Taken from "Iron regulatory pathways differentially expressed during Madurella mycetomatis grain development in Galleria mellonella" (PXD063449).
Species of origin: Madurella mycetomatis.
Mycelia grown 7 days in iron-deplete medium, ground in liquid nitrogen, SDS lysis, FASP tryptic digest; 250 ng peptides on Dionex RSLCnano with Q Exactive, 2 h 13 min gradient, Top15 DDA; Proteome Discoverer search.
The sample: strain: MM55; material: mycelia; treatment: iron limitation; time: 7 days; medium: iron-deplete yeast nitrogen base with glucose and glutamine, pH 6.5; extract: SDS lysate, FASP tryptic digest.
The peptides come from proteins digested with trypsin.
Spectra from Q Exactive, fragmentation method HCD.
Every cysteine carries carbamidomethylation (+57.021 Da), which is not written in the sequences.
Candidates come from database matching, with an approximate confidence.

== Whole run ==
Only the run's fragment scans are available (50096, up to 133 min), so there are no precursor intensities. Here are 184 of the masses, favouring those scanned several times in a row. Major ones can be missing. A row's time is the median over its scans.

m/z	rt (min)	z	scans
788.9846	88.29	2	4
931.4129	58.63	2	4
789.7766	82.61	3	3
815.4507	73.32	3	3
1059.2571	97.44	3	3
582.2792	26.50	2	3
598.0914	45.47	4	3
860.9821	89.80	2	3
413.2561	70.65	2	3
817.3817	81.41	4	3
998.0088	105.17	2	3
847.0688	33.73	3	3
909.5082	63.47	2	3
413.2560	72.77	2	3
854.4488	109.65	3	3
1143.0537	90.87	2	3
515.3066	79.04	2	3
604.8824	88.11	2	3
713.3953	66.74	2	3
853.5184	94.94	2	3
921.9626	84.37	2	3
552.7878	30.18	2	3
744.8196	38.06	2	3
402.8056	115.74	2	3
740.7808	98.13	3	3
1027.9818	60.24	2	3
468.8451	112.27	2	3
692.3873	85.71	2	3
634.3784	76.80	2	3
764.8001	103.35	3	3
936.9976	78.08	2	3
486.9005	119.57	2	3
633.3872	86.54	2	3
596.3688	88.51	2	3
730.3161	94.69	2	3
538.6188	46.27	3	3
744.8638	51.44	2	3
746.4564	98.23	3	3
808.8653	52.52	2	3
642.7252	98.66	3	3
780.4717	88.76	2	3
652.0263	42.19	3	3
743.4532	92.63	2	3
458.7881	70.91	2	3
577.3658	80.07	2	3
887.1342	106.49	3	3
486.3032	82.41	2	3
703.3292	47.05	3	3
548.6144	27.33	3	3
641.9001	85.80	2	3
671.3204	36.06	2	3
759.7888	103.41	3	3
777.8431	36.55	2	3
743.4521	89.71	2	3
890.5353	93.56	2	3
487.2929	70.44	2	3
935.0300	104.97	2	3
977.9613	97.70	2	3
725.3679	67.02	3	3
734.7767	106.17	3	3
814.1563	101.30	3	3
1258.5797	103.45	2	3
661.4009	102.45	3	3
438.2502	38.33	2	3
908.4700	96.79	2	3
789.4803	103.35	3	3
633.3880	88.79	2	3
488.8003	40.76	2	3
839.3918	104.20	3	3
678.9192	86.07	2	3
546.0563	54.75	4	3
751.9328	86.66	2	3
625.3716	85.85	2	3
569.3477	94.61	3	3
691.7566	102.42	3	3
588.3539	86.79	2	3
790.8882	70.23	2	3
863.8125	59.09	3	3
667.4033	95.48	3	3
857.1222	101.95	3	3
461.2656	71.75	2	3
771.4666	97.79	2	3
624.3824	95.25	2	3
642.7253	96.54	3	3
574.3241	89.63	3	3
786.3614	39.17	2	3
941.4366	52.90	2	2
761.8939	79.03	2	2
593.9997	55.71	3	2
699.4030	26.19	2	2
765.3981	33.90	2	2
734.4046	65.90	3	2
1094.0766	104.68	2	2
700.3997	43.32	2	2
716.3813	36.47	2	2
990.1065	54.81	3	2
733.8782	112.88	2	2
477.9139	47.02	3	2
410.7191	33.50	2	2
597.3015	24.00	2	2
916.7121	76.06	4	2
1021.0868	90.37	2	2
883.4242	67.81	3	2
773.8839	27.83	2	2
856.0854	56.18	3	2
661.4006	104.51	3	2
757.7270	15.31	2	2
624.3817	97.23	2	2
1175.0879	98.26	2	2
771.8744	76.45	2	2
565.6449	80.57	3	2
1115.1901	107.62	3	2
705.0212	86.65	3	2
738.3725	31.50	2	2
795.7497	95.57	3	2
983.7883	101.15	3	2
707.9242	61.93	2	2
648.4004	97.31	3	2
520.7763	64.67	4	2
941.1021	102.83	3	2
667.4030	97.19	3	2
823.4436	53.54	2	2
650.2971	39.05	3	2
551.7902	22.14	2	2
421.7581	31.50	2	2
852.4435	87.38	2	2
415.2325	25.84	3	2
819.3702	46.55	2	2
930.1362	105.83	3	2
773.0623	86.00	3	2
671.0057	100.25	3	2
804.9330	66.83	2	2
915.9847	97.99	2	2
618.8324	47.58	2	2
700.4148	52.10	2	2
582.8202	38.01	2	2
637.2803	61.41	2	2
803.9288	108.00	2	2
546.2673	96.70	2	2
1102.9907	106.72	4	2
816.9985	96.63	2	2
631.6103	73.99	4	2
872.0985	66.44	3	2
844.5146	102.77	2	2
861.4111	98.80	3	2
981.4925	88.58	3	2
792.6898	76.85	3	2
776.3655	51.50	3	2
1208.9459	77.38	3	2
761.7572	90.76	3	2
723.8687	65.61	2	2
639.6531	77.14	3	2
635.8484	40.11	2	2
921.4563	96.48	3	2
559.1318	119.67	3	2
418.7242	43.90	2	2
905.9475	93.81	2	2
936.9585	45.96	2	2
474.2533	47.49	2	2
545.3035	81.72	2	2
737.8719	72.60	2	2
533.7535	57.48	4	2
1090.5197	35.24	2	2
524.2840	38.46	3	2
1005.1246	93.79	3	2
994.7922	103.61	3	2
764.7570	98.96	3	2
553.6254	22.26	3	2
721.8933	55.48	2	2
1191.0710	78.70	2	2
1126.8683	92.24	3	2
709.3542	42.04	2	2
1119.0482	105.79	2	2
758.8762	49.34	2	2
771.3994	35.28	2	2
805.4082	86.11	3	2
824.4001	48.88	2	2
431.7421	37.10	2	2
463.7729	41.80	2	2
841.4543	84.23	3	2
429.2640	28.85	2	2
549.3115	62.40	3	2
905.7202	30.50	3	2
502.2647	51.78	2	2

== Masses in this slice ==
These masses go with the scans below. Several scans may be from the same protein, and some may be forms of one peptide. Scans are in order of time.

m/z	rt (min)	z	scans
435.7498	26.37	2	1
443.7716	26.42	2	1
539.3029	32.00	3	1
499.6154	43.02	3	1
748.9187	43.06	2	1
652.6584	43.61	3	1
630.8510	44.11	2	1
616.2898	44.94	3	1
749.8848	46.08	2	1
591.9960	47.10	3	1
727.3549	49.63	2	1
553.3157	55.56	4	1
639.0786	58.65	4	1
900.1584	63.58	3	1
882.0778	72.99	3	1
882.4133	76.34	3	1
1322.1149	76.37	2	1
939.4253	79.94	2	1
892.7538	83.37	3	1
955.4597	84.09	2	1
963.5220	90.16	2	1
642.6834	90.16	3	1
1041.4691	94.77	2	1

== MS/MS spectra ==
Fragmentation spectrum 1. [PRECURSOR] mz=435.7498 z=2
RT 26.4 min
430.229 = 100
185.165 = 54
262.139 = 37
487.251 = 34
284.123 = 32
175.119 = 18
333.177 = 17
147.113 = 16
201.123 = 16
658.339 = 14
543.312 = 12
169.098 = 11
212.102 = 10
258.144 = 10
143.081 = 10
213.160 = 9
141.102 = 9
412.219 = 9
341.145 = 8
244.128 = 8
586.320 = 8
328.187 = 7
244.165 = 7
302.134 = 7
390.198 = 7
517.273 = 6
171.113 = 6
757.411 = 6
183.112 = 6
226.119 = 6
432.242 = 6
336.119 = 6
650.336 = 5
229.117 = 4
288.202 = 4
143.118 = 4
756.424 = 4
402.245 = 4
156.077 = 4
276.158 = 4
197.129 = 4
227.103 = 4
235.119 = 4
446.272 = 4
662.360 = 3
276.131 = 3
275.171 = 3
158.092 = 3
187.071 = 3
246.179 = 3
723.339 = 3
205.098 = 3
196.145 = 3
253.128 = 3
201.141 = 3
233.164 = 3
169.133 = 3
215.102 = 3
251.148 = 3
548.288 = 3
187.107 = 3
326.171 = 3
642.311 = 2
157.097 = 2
Possible sequences:
1. LVDIPADK, 99%
Peak identities:
y1	147.113
y2	262.139
y3	333.177
y4	430.229
y5	543.312
y6	658.339
y7	757.411
b2	213.160
b3	328.187
y2-H2O	244.128
y4-H2O	412.219
a2	185.165
internal PA-CO	141.102
internal PA	169.098
internal AD	187.071
internal VD-CO	187.107
internal DI-CO	201.123
internal VD	215.102
internal DI	229.117
internal PAD	284.123
internal DIP	326.171

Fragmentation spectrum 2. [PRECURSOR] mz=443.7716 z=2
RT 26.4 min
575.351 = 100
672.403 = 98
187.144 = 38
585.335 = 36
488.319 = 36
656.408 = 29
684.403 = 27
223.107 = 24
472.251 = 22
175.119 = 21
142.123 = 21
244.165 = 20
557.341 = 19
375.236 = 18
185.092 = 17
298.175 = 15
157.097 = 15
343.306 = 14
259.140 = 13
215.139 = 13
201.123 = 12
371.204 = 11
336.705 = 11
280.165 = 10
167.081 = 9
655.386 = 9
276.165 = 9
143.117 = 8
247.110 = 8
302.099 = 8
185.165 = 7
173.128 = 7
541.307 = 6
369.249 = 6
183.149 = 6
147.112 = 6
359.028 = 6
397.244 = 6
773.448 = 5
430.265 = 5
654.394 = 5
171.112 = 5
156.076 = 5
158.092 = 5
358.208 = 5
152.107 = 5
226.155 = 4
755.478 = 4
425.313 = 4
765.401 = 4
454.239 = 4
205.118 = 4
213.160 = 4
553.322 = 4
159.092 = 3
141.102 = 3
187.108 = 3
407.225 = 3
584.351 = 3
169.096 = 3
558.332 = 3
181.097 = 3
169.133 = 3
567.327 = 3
Possible sequences:
1. ITPSLVTR, 99%
Peak identities:
y1	175.119
y2	276.165
y3	375.236
y4	488.319
y5	575.351
y6	672.403
y6++	336.705
y7	773.448
b2	215.139
y1-NH3	158.092
y2-NH3	259.140
y3-NH3	358.208
y5-H2O	557.341
y6-H2O	654.394
a2	187.144
internal PS-CO	157.097
internal PS-H2O	167.081
internal SL-CO	173.128
internal PS	185.092
internal LV-CO	185.165
internal SL	201.123
internal LV	213.160
internal PSL-H2O	280.165
internal PSL	298.175
internal PSLV	397.244

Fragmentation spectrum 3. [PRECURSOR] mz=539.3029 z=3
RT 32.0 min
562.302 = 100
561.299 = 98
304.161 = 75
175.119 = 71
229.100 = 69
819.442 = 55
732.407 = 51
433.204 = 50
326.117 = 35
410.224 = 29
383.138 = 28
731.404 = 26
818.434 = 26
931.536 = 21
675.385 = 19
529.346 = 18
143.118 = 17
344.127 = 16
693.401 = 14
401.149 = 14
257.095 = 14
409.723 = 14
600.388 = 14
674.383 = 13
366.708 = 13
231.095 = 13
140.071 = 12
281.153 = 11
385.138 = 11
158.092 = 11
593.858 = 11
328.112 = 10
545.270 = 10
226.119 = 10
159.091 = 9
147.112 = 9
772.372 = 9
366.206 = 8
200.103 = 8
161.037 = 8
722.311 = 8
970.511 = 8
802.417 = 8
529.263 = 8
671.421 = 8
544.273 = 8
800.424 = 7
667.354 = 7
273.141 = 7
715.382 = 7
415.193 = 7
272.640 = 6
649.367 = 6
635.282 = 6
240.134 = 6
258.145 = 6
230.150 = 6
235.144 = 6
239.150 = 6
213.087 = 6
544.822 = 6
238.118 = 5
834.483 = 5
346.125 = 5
Possible sequences:
1. ETAQVRPYAAGAILR, 99%
Peak identities:
y1	175.119
y5	529.346
y6	600.388
y7	671.421
y8	834.483
y9	931.536
y11++	593.858
y13++	693.401
b2	231.095
b5	529.263
b10++	544.273
y1-NH3	158.092
y12-NH3++	649.367
b2-H2O	213.087
b6-H2O	667.354

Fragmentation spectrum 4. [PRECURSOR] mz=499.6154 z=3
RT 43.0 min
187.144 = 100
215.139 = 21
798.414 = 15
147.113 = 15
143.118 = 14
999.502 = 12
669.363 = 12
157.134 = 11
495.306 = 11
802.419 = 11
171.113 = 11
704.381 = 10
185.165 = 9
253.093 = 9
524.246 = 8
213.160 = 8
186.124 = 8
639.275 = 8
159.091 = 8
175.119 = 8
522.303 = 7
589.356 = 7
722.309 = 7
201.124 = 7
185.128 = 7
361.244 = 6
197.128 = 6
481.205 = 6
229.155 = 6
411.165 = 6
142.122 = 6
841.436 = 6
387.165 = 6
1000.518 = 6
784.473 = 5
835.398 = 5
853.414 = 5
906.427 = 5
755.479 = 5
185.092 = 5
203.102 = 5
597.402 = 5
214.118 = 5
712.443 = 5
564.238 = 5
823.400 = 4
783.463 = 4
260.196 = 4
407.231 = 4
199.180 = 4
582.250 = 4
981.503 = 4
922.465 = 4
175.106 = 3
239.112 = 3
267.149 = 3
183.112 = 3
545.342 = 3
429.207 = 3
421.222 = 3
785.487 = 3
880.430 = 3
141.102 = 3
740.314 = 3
Possible sequences:
1. TLVAIGTHDLDTIK, 99%
Peak identities:
y1	147.113
y2	260.196
y3	361.244
y5	589.356
y6	704.381
y7	841.436
y7++	421.222
y9	999.502
b2	215.139
y9-H2O	981.503
b2-H2O	197.128
a2	187.144
internal GTHD	411.165
internal HDLD	481.205

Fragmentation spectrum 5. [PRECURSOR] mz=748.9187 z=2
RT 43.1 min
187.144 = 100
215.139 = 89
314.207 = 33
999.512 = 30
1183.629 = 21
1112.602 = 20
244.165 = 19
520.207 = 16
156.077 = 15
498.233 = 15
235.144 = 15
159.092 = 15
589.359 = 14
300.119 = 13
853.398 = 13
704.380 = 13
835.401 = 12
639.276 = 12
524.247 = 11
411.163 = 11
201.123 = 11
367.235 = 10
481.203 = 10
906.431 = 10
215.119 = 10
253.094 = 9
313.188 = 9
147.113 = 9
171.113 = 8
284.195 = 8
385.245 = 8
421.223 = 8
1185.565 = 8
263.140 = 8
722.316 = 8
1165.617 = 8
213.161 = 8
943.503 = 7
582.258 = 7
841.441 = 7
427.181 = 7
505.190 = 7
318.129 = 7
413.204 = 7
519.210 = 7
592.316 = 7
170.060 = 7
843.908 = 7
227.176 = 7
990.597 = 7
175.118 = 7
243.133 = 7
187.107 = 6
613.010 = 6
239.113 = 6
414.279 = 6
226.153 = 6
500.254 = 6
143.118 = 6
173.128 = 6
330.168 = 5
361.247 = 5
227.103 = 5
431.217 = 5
Same neutral mass as scan 4, in a different charge state and at about the same time. Shared peaks include that scan's b2, y1, y3, y5, y6, y7, y7++ and y9.
Possible sequences:
1. TLVAIGTHDLDTIK, 99%
Peak identities:
y1	147.113
y3	361.247
y5	589.359
y6	704.380
y7	841.441
y7++	421.223
y9	999.512
y9++	500.254
y10	1112.602
y11	1183.629
y11++	592.316
b2	215.139
b3	314.207
b4	385.245
y11-H2O	1165.617
b4-H2O	367.235
a2	187.144
internal VA-CO	143.118
internal VA	171.113
internal LV	213.161
internal TH	239.113
internal HD	253.094
internal LVA	284.195
internal LDT	330.168
internal GTHD	411.163
internal HDLD	481.203

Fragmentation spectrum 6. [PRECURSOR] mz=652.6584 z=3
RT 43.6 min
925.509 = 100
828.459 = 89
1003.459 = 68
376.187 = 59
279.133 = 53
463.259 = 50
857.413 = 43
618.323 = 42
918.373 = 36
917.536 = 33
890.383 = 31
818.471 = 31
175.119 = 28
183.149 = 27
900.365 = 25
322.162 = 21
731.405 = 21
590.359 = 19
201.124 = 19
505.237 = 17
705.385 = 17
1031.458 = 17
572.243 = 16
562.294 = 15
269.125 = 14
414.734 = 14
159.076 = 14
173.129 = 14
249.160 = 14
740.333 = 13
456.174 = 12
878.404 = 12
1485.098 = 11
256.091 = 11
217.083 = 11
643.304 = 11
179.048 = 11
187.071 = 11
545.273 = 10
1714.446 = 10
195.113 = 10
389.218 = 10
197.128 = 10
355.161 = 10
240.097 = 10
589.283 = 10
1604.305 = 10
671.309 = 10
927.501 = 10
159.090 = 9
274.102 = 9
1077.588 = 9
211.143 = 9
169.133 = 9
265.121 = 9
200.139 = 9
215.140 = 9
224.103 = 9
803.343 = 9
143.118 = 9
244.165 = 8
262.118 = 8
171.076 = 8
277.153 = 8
Possible sequences:
1. DADRNVCSLPPIINSER, 99%
Peak identities:
y1	175.119
y4	505.237
y5	618.323
y6	731.405
y7	828.459
y7++	414.734
y8	925.509
y8++	463.259
b2	187.071
b5	572.243
b6	671.309
b8	918.373
b9	1031.458
b8-H2O	900.365
a2	159.076
a3	274.102
a8	890.383
a9	1003.459

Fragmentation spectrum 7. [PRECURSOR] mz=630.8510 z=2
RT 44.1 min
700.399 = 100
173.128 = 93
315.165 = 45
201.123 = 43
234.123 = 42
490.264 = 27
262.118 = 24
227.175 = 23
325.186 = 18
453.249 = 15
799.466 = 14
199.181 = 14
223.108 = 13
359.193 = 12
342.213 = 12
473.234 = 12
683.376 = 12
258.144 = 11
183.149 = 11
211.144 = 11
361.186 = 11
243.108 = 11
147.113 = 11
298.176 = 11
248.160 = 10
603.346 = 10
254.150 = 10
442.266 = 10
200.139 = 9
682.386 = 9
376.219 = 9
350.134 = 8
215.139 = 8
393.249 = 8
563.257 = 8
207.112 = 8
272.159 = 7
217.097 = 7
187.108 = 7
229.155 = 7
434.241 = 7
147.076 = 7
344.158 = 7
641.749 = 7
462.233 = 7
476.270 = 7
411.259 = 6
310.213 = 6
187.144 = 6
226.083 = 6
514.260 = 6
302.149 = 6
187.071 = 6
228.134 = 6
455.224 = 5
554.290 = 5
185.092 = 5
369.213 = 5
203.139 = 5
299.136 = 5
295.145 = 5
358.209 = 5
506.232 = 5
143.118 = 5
Possible sequences:
1. SINFVPLNQTK, 99%
Peak identities:
y1	147.113
y2	248.160
y3	376.219
y4	490.264
y5	603.346
y6	700.399
y7	799.466
b2	201.123
b3	315.165
b4	462.233
y3-H2O	358.209
y3-NH3	359.193
y4-NH3	473.234
y6-H2O	682.386
y6-NH3	683.376
a2	173.128
a4	434.241
internal PL-CO	183.149
internal IN-CO	200.139
internal PL	211.144
internal IN	228.134
internal NF-CO	234.123
internal NQ	243.108
internal NF	262.118
internal VPL	310.213
internal PLN	325.186
internal NQT	344.158
internal NFV	361.186
internal PLNQ	453.249
internal PLNQT	554.290

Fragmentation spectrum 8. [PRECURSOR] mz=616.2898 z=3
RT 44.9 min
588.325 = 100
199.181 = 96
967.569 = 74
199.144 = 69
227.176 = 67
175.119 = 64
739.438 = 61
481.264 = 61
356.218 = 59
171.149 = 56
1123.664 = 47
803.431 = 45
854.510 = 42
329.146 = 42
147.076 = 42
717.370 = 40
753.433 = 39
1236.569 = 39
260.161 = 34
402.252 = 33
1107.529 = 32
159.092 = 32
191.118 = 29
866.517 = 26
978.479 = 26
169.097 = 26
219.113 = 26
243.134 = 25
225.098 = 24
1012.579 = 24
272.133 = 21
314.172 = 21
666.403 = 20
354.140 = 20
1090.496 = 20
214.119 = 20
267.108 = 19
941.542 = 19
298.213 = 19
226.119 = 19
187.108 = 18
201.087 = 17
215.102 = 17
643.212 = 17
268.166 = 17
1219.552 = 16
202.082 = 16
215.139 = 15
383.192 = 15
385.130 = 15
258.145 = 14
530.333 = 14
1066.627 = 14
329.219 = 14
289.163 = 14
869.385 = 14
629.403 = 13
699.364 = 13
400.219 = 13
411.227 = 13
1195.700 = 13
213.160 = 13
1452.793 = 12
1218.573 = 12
Possible sequences:
1. ILCSHEENFEWLNR, 99%
Peak identities:
y1	175.119
y2	289.163
y3	402.252
y4	588.325
y5	717.370
y7	978.479
y8	1107.529
y9	1236.569
b2	227.176
b7	869.385
y2-NH3	272.133
y5-H2O	699.364
y8-NH3	1090.496
y9-H2O	1218.573
y9-NH3	1219.552
a2	199.181
internal SHE	354.140
internal CSH	385.130
imm W	159.092

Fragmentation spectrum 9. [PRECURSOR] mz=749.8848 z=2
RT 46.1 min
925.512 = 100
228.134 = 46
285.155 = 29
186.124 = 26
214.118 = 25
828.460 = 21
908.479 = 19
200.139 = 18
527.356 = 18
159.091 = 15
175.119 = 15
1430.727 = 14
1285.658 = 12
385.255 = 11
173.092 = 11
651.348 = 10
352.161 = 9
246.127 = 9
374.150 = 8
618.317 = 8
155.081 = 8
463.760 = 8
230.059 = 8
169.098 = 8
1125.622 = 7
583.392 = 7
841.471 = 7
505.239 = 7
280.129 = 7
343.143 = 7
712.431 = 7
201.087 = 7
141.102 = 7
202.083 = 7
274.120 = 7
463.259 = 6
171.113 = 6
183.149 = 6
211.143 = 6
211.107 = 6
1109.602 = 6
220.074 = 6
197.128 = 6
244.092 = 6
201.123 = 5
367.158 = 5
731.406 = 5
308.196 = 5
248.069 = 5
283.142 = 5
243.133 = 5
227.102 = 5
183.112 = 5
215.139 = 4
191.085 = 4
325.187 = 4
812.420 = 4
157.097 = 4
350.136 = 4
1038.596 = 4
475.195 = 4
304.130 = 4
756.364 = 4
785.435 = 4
Compared with scan 6, the neutral mass is about 457.20 Da lighter. The peaks in common include that scan's y1, y4, y5, y6, y7, y8 and y8++.
Possible sequences:
1. NVCSLPPIINSER, 99%
Peak identities:
y1	175.119
y4	505.239
y5	618.317
y6	731.406
y7	828.460
y8	925.512
y8++	463.259
y9	1038.596
y10	1125.622
y11	1285.658
b2	214.118
b3	374.150
y8-NH3	908.479
a2	186.124
internal LPP	308.196

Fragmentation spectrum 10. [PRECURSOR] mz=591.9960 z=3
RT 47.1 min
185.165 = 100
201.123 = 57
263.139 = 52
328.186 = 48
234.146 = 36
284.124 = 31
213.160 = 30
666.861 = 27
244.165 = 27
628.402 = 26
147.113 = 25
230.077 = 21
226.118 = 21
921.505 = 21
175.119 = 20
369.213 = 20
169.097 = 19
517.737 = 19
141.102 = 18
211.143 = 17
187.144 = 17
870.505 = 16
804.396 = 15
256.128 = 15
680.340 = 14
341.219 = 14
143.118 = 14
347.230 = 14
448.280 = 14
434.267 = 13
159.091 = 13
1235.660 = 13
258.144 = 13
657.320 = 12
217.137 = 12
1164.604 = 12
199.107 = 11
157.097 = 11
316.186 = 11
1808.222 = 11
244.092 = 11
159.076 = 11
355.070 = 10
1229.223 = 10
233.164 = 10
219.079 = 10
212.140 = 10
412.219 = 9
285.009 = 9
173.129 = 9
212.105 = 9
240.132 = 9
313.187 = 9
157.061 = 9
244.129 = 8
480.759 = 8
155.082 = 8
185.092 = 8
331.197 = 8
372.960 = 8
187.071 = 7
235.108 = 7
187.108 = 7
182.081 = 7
Possible sequences:
1. LVDIPADKMQTLTISK selected as M+1, 90%
Peak identities:
y1	147.113
y2	234.146
y3	347.230
y4	448.280
y8	921.505
y11	1235.660
y12++	666.861
b2	213.160
b3	328.186
a2	185.165
internal PAD	284.124
internal TLT	316.186
internal PADK	412.219

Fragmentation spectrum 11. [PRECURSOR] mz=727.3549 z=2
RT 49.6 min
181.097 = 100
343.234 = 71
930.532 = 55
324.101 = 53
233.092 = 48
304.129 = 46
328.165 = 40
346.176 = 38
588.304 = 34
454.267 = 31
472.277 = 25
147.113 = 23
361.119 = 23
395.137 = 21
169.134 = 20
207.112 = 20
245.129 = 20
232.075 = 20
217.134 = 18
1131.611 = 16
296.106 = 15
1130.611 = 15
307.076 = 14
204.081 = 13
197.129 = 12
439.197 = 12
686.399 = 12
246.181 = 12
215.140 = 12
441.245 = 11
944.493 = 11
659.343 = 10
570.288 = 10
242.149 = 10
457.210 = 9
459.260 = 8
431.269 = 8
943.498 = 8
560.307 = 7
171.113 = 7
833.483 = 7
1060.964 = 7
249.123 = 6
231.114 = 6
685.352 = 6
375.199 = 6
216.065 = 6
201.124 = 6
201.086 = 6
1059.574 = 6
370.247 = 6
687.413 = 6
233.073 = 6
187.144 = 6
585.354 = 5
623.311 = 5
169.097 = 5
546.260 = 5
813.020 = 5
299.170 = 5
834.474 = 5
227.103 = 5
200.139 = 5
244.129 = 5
Possible sequences:
1. YCAEPFTIEPVK, 99%
Peak identities:
y1	147.113
y2	246.181
y3	343.234
y4	472.277
y5	585.354
y6	686.399
y7	833.483
y8	930.532
y9	1059.574
y10	1130.611
b2	324.101
b3	395.137
y4-H2O	454.267
a2	296.106
internal PFT-H2O	328.165
internal PFT	346.176
internal CAE	361.119
internal PFTI	459.260
internal PFTIE	588.304
internal PFTIEP	685.352
y10 M+1	1131.611

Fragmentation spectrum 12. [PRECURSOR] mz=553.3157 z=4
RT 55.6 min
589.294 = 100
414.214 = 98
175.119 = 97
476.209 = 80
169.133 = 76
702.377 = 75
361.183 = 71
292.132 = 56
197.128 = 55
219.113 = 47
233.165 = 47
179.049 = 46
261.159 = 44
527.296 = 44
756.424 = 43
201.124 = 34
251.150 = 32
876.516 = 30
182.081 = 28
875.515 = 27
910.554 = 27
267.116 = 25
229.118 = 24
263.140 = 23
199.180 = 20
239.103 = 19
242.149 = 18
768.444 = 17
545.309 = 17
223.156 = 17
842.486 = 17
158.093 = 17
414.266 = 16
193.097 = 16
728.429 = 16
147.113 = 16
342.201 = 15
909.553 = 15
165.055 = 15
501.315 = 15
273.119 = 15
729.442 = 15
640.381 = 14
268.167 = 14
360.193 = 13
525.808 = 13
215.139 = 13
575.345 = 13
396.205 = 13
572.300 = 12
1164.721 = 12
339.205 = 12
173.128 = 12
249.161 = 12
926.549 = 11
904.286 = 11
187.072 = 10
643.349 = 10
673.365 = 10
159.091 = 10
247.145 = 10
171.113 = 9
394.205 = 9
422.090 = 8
Possible sequences:
1. YLHILQGKPVYPVILDADR, 99%
Peak identities:
y1	175.119
y3	361.183
y4	476.209
y5	589.294
y6	702.377
b3	414.214
b4	527.296
b5	640.381
b6	768.444
b9++	525.808
b10++	575.345
y1-NH3	158.093
y2-NH3	273.119
y10-NH3++	572.300
b3-H2O	396.205
a2	249.161
internal ILD	342.201
internal PVY	360.193

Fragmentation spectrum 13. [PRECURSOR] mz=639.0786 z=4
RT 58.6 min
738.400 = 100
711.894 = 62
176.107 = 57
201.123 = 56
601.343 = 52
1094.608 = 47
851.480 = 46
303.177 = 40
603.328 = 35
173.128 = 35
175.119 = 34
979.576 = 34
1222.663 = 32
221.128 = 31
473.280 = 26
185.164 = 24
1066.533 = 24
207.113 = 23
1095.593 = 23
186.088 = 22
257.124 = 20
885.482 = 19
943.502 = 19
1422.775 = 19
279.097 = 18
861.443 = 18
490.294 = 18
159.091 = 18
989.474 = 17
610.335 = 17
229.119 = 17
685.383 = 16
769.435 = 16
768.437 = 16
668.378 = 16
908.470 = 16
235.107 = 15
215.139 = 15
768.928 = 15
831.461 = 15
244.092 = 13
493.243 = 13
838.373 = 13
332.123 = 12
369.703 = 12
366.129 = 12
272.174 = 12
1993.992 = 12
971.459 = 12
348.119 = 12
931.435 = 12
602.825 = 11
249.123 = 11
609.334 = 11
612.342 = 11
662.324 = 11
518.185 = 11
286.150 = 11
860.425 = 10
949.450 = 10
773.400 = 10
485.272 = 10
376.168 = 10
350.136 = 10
Possible sequences:
1. FTQGAYDSFISLQDKLHQNLAR selected as M+1, 99%
Peak identities:
y1	175.119
y4	473.280
y5	601.343
y6	738.400
y6++	369.703
y7	851.480
y8	979.576
y8++	490.294
y9	1094.608
y10	1222.663
y11++	668.378
y12	1422.775
y12++	711.894
y13++	768.437
y15++	885.482
b2	249.123
y10-H2O++	602.825
y10-NH3++	603.328
a2	221.128
internal IS-CO	173.128
internal QG	186.088
internal IS	201.123
internal AY-CO	207.113
internal AY	235.107
internal QD	244.092
internal QGA	257.124
internal YD	279.097
internal YDS-H2O	348.119
internal AYD	350.136
internal YDS	366.129
internal LQDK	485.272

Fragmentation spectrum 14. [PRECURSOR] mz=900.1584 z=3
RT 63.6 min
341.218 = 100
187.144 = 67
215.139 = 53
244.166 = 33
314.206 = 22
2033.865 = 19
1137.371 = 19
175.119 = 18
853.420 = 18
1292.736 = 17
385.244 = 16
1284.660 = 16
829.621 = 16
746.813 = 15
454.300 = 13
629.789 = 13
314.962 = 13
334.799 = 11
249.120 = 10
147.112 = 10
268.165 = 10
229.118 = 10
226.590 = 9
Possible sequences:
1. TLVAIGTHDLDTIKGPFTYEALPPK selected as M+1, 90%
Peak identities:
y1	147.112
y2	244.166
y3	341.218
y4	454.300
b2	215.139
b3	314.206
b4	385.244
a2	187.144
internal DL	229.118

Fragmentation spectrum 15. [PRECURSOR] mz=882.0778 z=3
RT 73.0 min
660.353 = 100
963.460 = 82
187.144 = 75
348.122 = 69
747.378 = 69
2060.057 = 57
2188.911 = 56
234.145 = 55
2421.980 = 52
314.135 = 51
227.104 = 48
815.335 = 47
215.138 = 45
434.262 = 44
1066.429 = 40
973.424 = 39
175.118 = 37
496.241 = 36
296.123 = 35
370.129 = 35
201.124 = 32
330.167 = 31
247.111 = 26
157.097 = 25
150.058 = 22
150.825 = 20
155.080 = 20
Possible sequences:
1. TMDVEVDYLNGICGLSESPESISK selected as M+1, 90%
Peak identities:
y2	234.145
y4	434.262
y6	660.353
y7	747.378
y9	963.460
b3	348.122
internal ESP-H2O	296.123
internal ESP	314.135
internal LSE	330.167

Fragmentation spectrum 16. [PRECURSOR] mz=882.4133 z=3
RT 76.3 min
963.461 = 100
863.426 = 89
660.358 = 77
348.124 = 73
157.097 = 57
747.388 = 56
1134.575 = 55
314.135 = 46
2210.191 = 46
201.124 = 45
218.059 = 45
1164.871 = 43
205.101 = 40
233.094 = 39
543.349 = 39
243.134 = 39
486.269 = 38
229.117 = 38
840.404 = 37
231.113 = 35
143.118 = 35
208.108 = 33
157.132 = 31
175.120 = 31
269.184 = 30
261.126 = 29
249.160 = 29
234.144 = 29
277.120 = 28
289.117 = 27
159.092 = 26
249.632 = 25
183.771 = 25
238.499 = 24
Possible sequences:
1. TMDVEVDYLNGICGLSESPESISK selected as M+2, 90%
Peak identities:
y2	234.144
y6	660.358
y7	747.388
y9	963.461
b2	233.094
b3	348.124
a2	205.101
internal ESP	314.135

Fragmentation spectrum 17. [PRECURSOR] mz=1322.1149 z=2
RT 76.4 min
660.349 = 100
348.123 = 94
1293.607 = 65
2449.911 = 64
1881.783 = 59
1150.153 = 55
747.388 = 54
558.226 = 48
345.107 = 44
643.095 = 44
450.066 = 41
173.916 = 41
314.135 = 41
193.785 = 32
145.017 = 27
Possible sequences:
1. TMDVEVDYLNGICGLSESPESISK, 60%
Peak identities:
y6	660.349
y7	747.388
y12	1293.607
b3	348.123
b5-H2O	558.226
internal ESP	314.135

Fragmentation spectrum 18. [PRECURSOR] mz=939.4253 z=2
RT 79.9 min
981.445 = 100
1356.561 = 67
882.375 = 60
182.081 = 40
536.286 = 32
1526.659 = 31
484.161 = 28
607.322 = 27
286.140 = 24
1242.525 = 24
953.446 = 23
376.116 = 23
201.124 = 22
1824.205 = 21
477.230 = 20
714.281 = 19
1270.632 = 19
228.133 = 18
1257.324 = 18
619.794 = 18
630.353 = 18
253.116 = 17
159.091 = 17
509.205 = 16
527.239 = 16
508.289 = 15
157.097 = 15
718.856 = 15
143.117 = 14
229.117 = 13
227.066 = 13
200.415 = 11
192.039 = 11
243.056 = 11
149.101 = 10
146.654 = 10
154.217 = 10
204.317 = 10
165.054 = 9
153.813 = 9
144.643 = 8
Possible sequences:
1. ADVLHACDVMEDLGVAY, 99%
Peak identities:
y1	182.081
y2	253.116
b3	286.140
b5	536.286
b6	607.322
b8	882.375
b9	981.445
b12	1356.561
b14	1526.659
a5	508.289
a9	953.446
internal GV	157.097
internal DL-CO	201.124
internal GVA	228.133
internal DL	229.117
internal MED	376.116
internal HACD	484.161

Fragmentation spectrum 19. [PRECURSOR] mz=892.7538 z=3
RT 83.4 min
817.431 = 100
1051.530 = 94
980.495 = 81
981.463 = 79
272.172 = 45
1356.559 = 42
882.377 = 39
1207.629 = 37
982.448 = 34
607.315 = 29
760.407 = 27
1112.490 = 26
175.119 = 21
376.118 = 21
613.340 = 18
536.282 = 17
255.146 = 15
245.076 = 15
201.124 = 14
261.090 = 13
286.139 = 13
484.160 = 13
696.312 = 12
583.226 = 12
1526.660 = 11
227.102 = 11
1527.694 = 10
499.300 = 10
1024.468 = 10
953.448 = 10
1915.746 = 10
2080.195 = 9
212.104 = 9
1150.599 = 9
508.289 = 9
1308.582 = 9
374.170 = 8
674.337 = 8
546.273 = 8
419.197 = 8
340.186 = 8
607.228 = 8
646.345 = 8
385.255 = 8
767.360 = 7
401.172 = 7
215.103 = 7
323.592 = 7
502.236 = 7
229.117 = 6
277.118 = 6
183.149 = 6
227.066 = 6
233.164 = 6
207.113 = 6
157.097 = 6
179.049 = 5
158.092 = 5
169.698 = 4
Compared with scan 18, this peptide measures about 798.40 Da heavier. The peaks in common include that scan's b3, b5, b6, b8, b12 and b14. Shifted by that mass: that scan's y1 to 980.495 (y8 here), y2 to 1051.530 (y9 here).
Possible sequences:
1. ADVLHACDVMEDLGVAYGFNNLPR, 99%
Peak identities:
y1	175.119
y2	272.172
y3	385.255
y4	499.300
y5	613.340
y6	760.407
y7	817.431
y8	980.495
y9	1051.530
y10	1150.599
y11	1207.629
b3	286.139
b5	536.282
b6	607.315
b8	882.377
b10	1112.490
b12	1356.559
b14	1526.660
y1-NH3	158.092
y2-NH3	255.146
a5	508.289
internal GV	157.097
internal DL-CO	201.124
internal DV	215.103
internal ED-H2O	227.066
internal DL	229.117
internal ED	245.076
internal ME	261.090
internal MED	376.118
internal HACD	484.160

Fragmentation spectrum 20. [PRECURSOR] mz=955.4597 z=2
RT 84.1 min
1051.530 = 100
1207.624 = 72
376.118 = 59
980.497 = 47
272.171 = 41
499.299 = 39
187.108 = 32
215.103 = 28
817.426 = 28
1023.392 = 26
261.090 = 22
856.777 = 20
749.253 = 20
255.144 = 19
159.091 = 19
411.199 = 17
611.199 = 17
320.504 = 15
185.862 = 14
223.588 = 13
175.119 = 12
Compared with scan 19, this peptide measures about 766.33 Da lighter. The peaks in common include that scan's y1, y2, y4, y7, y8, y9 and y11.
Possible sequences:
1. DVMEDLGVAYGFNNLPR, 99%
Peak identities:
y1	175.119
y2	272.171
y4	499.299
y7	817.426
y8	980.497
y9	1051.530
y11	1207.624
b2	215.103
y2-NH3	255.144
a2	187.108
internal ME	261.090
internal MED	376.118

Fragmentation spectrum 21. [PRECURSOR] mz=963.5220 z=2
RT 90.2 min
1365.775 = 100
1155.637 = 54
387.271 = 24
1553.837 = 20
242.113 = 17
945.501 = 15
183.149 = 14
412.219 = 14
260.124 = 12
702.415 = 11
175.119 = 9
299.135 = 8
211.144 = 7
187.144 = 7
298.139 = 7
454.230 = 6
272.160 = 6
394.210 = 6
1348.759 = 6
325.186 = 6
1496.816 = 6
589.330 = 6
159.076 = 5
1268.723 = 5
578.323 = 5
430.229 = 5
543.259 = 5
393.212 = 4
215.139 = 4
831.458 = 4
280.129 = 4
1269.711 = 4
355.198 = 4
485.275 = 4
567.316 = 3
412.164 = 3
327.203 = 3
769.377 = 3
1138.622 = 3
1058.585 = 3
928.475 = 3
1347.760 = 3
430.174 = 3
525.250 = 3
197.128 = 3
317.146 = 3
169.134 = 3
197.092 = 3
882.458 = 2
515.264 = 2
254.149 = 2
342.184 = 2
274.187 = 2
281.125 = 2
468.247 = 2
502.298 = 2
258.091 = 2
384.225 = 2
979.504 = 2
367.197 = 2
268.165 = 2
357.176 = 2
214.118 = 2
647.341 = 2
Possible sequences:
1. SATIGMPLPINELSDLVR, 99%
Peak identities:
y1	175.119
y2	274.187
y3	387.271
y4	502.298
y5	589.330
y6	702.415
y7	831.458
y8	945.501
y9	1058.585
y10	1155.637
y10++	578.323
y11	1268.723
y12	1365.775
y13	1496.816
y14	1553.837
b2	159.076
b3	260.124
b5	430.229
y4-NH3	485.275
y8-NH3	928.475
y12-H2O	1347.760
y12-NH3	1348.759
b3-H2O	242.113
b4-H2O	355.198
b5-H2O	412.219
b6-H2O	543.259
internal PL-CO	183.149
internal TI-CO	187.144
internal TI-H2O	197.128
internal PL	211.144
internal TI	215.139
internal TIG-H2O	254.149
internal TIG	272.160
internal PIN	325.186
internal MPL	342.184
internal INE	357.176
internal PINE	454.230
internal PINEL	567.316

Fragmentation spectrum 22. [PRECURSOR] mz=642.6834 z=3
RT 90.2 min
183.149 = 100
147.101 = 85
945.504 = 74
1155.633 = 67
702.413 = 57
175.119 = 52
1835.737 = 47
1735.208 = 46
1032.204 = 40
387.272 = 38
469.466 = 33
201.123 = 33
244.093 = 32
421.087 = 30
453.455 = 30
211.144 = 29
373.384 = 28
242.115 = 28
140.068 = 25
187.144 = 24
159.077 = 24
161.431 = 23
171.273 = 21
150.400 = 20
The same neutral mass as scan 21, at another charge and at about the same time. Shared peaks include that scan's b2, y1, y3, y6, y8 and y10.
Possible sequences:
1. SATIGMPLPINELSDLVR, 90%
Peak identities:
y1	175.119
y3	387.272
y6	702.413
y8	945.504
y10	1155.633
b2	159.077
b3-H2O	242.115

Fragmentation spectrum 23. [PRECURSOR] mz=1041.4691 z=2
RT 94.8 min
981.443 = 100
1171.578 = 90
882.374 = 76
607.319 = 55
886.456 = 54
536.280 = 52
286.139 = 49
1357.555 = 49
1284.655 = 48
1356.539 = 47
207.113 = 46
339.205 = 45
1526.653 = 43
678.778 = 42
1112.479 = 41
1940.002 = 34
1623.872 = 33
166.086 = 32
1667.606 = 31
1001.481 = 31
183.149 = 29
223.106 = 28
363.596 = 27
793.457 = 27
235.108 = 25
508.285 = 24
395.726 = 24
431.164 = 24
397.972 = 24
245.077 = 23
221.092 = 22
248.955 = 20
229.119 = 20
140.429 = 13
Relative to scan 18, the neutral mass is about 204.09 Da heavier. The peaks in common include that scan's b3, b5, b6, b8, b9, b12 and b14.
Possible sequences:
1. ADVLHACDVMEDLGVAYGF, 99%
Peak identities:
y1	166.086
y2	223.106
b3	286.139
b5	536.280
b6	607.319
b8	882.374
b9	981.443
b10	1112.479
b12	1356.539
b12++	678.778
b14	1526.653
a5	508.285
internal AY-CO	207.113
internal YG	221.092
internal DL	229.119
internal AY	235.108
internal ED	245.077

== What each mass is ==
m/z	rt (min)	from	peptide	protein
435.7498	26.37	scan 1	LVDIPADK	phenylalanine--tRNA ligase (A0A175VYR4)
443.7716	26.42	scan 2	ITPSLVTR	phenylalanine--tRNA ligase (A0A175VYR4)
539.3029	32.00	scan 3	ETAQVRPYAAGAILR	phenylalanine--tRNA ligase (A0A175VYR4)
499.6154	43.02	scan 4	TLVAIGTHDLDTIK	phenylalanine--tRNA ligase (A0A175VYR4)
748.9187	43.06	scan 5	TLVAIGTHDLDTIK	phenylalanine--tRNA ligase (A0A175VYR4)
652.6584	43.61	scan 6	DADRNVCSLPPIINSER	phenylalanine--tRNA ligase (A0A175VYR4)
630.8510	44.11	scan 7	SINFVPLNQTK	phenylalanine--tRNA ligase (A0A175VYR4)
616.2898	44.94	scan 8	ILCSHEENFEWLNR	phenylalanine--tRNA ligase (A0A175VYR4)
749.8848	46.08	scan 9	NVCSLPPIINSER	phenylalanine--tRNA ligase (A0A175VYR4)
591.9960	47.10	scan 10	LVDIPADKMQTLTISK selected as M+1	phenylalanine--tRNA ligase (A0A175VYR4)
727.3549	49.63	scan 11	YCAEPFTIEPVK	phenylalanine--tRNA ligase (A0A175VYR4)
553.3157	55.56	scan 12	YLHILQGKPVYPVILDADR	phenylalanine--tRNA ligase (A0A175VYR4)
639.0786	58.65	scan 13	FTQGAYDSFISLQDKLHQNLAR selected as M+1	phenylalanine--tRNA ligase (A0A175VYR4)
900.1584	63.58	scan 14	TLVAIGTHDLDTIKGPFTYEALPPK selected as M+1	phenylalanine--tRNA ligase (A0A175VYR4)
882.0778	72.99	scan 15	TMDVEVDYLNGICGLSESPESISK selected as M+1	phenylalanine--tRNA ligase (A0A175VYR4)
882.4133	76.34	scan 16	TMDVEVDYLNGICGLSESPESISK selected as M+2	phenylalanine--tRNA ligase (A0A175VYR4)
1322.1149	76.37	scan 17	TMDVEVDYLNGICGLSESPESISK (uncertain)	phenylalanine--tRNA ligase (A0A175VYR4), if the peptide is right
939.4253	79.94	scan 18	ADVLHACDVMEDLGVAY	phenylalanine--tRNA ligase (A0A175VYR4)
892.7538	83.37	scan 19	ADVLHACDVMEDLGVAYGFNNLPR	phenylalanine--tRNA ligase (A0A175VYR4)
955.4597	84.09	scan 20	DVMEDLGVAYGFNNLPR	phenylalanine--tRNA ligase (A0A175VYR4)
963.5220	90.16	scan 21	SATIGMPLPINELSDLVR	phenylalanine--tRNA ligase (A0A175VYR4)
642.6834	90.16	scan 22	SATIGMPLPINELSDLVR	phenylalanine--tRNA ligase (A0A175VYR4)
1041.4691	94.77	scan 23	ADVLHACDVMEDLGVAYGF	phenylalanine--tRNA ligase (A0A175VYR4)

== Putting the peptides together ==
- Scans 1, 2, 3, 4, 5, 6, 7, 8, 9, 10, 11, 12, 13, 14, 15, 16, 18, 19, 20, 21, 22 and 23: 19 peptides of phenylalanine--tRNA ligase (MMYC01_205597, A0A175VYR4). These scans cover residues 88-118, 122-143, 146-181, 201-232, 268-279, 290-321, 348-371, 377-394 and 409-422 of its 595 residues. Scan 17 may belong here too.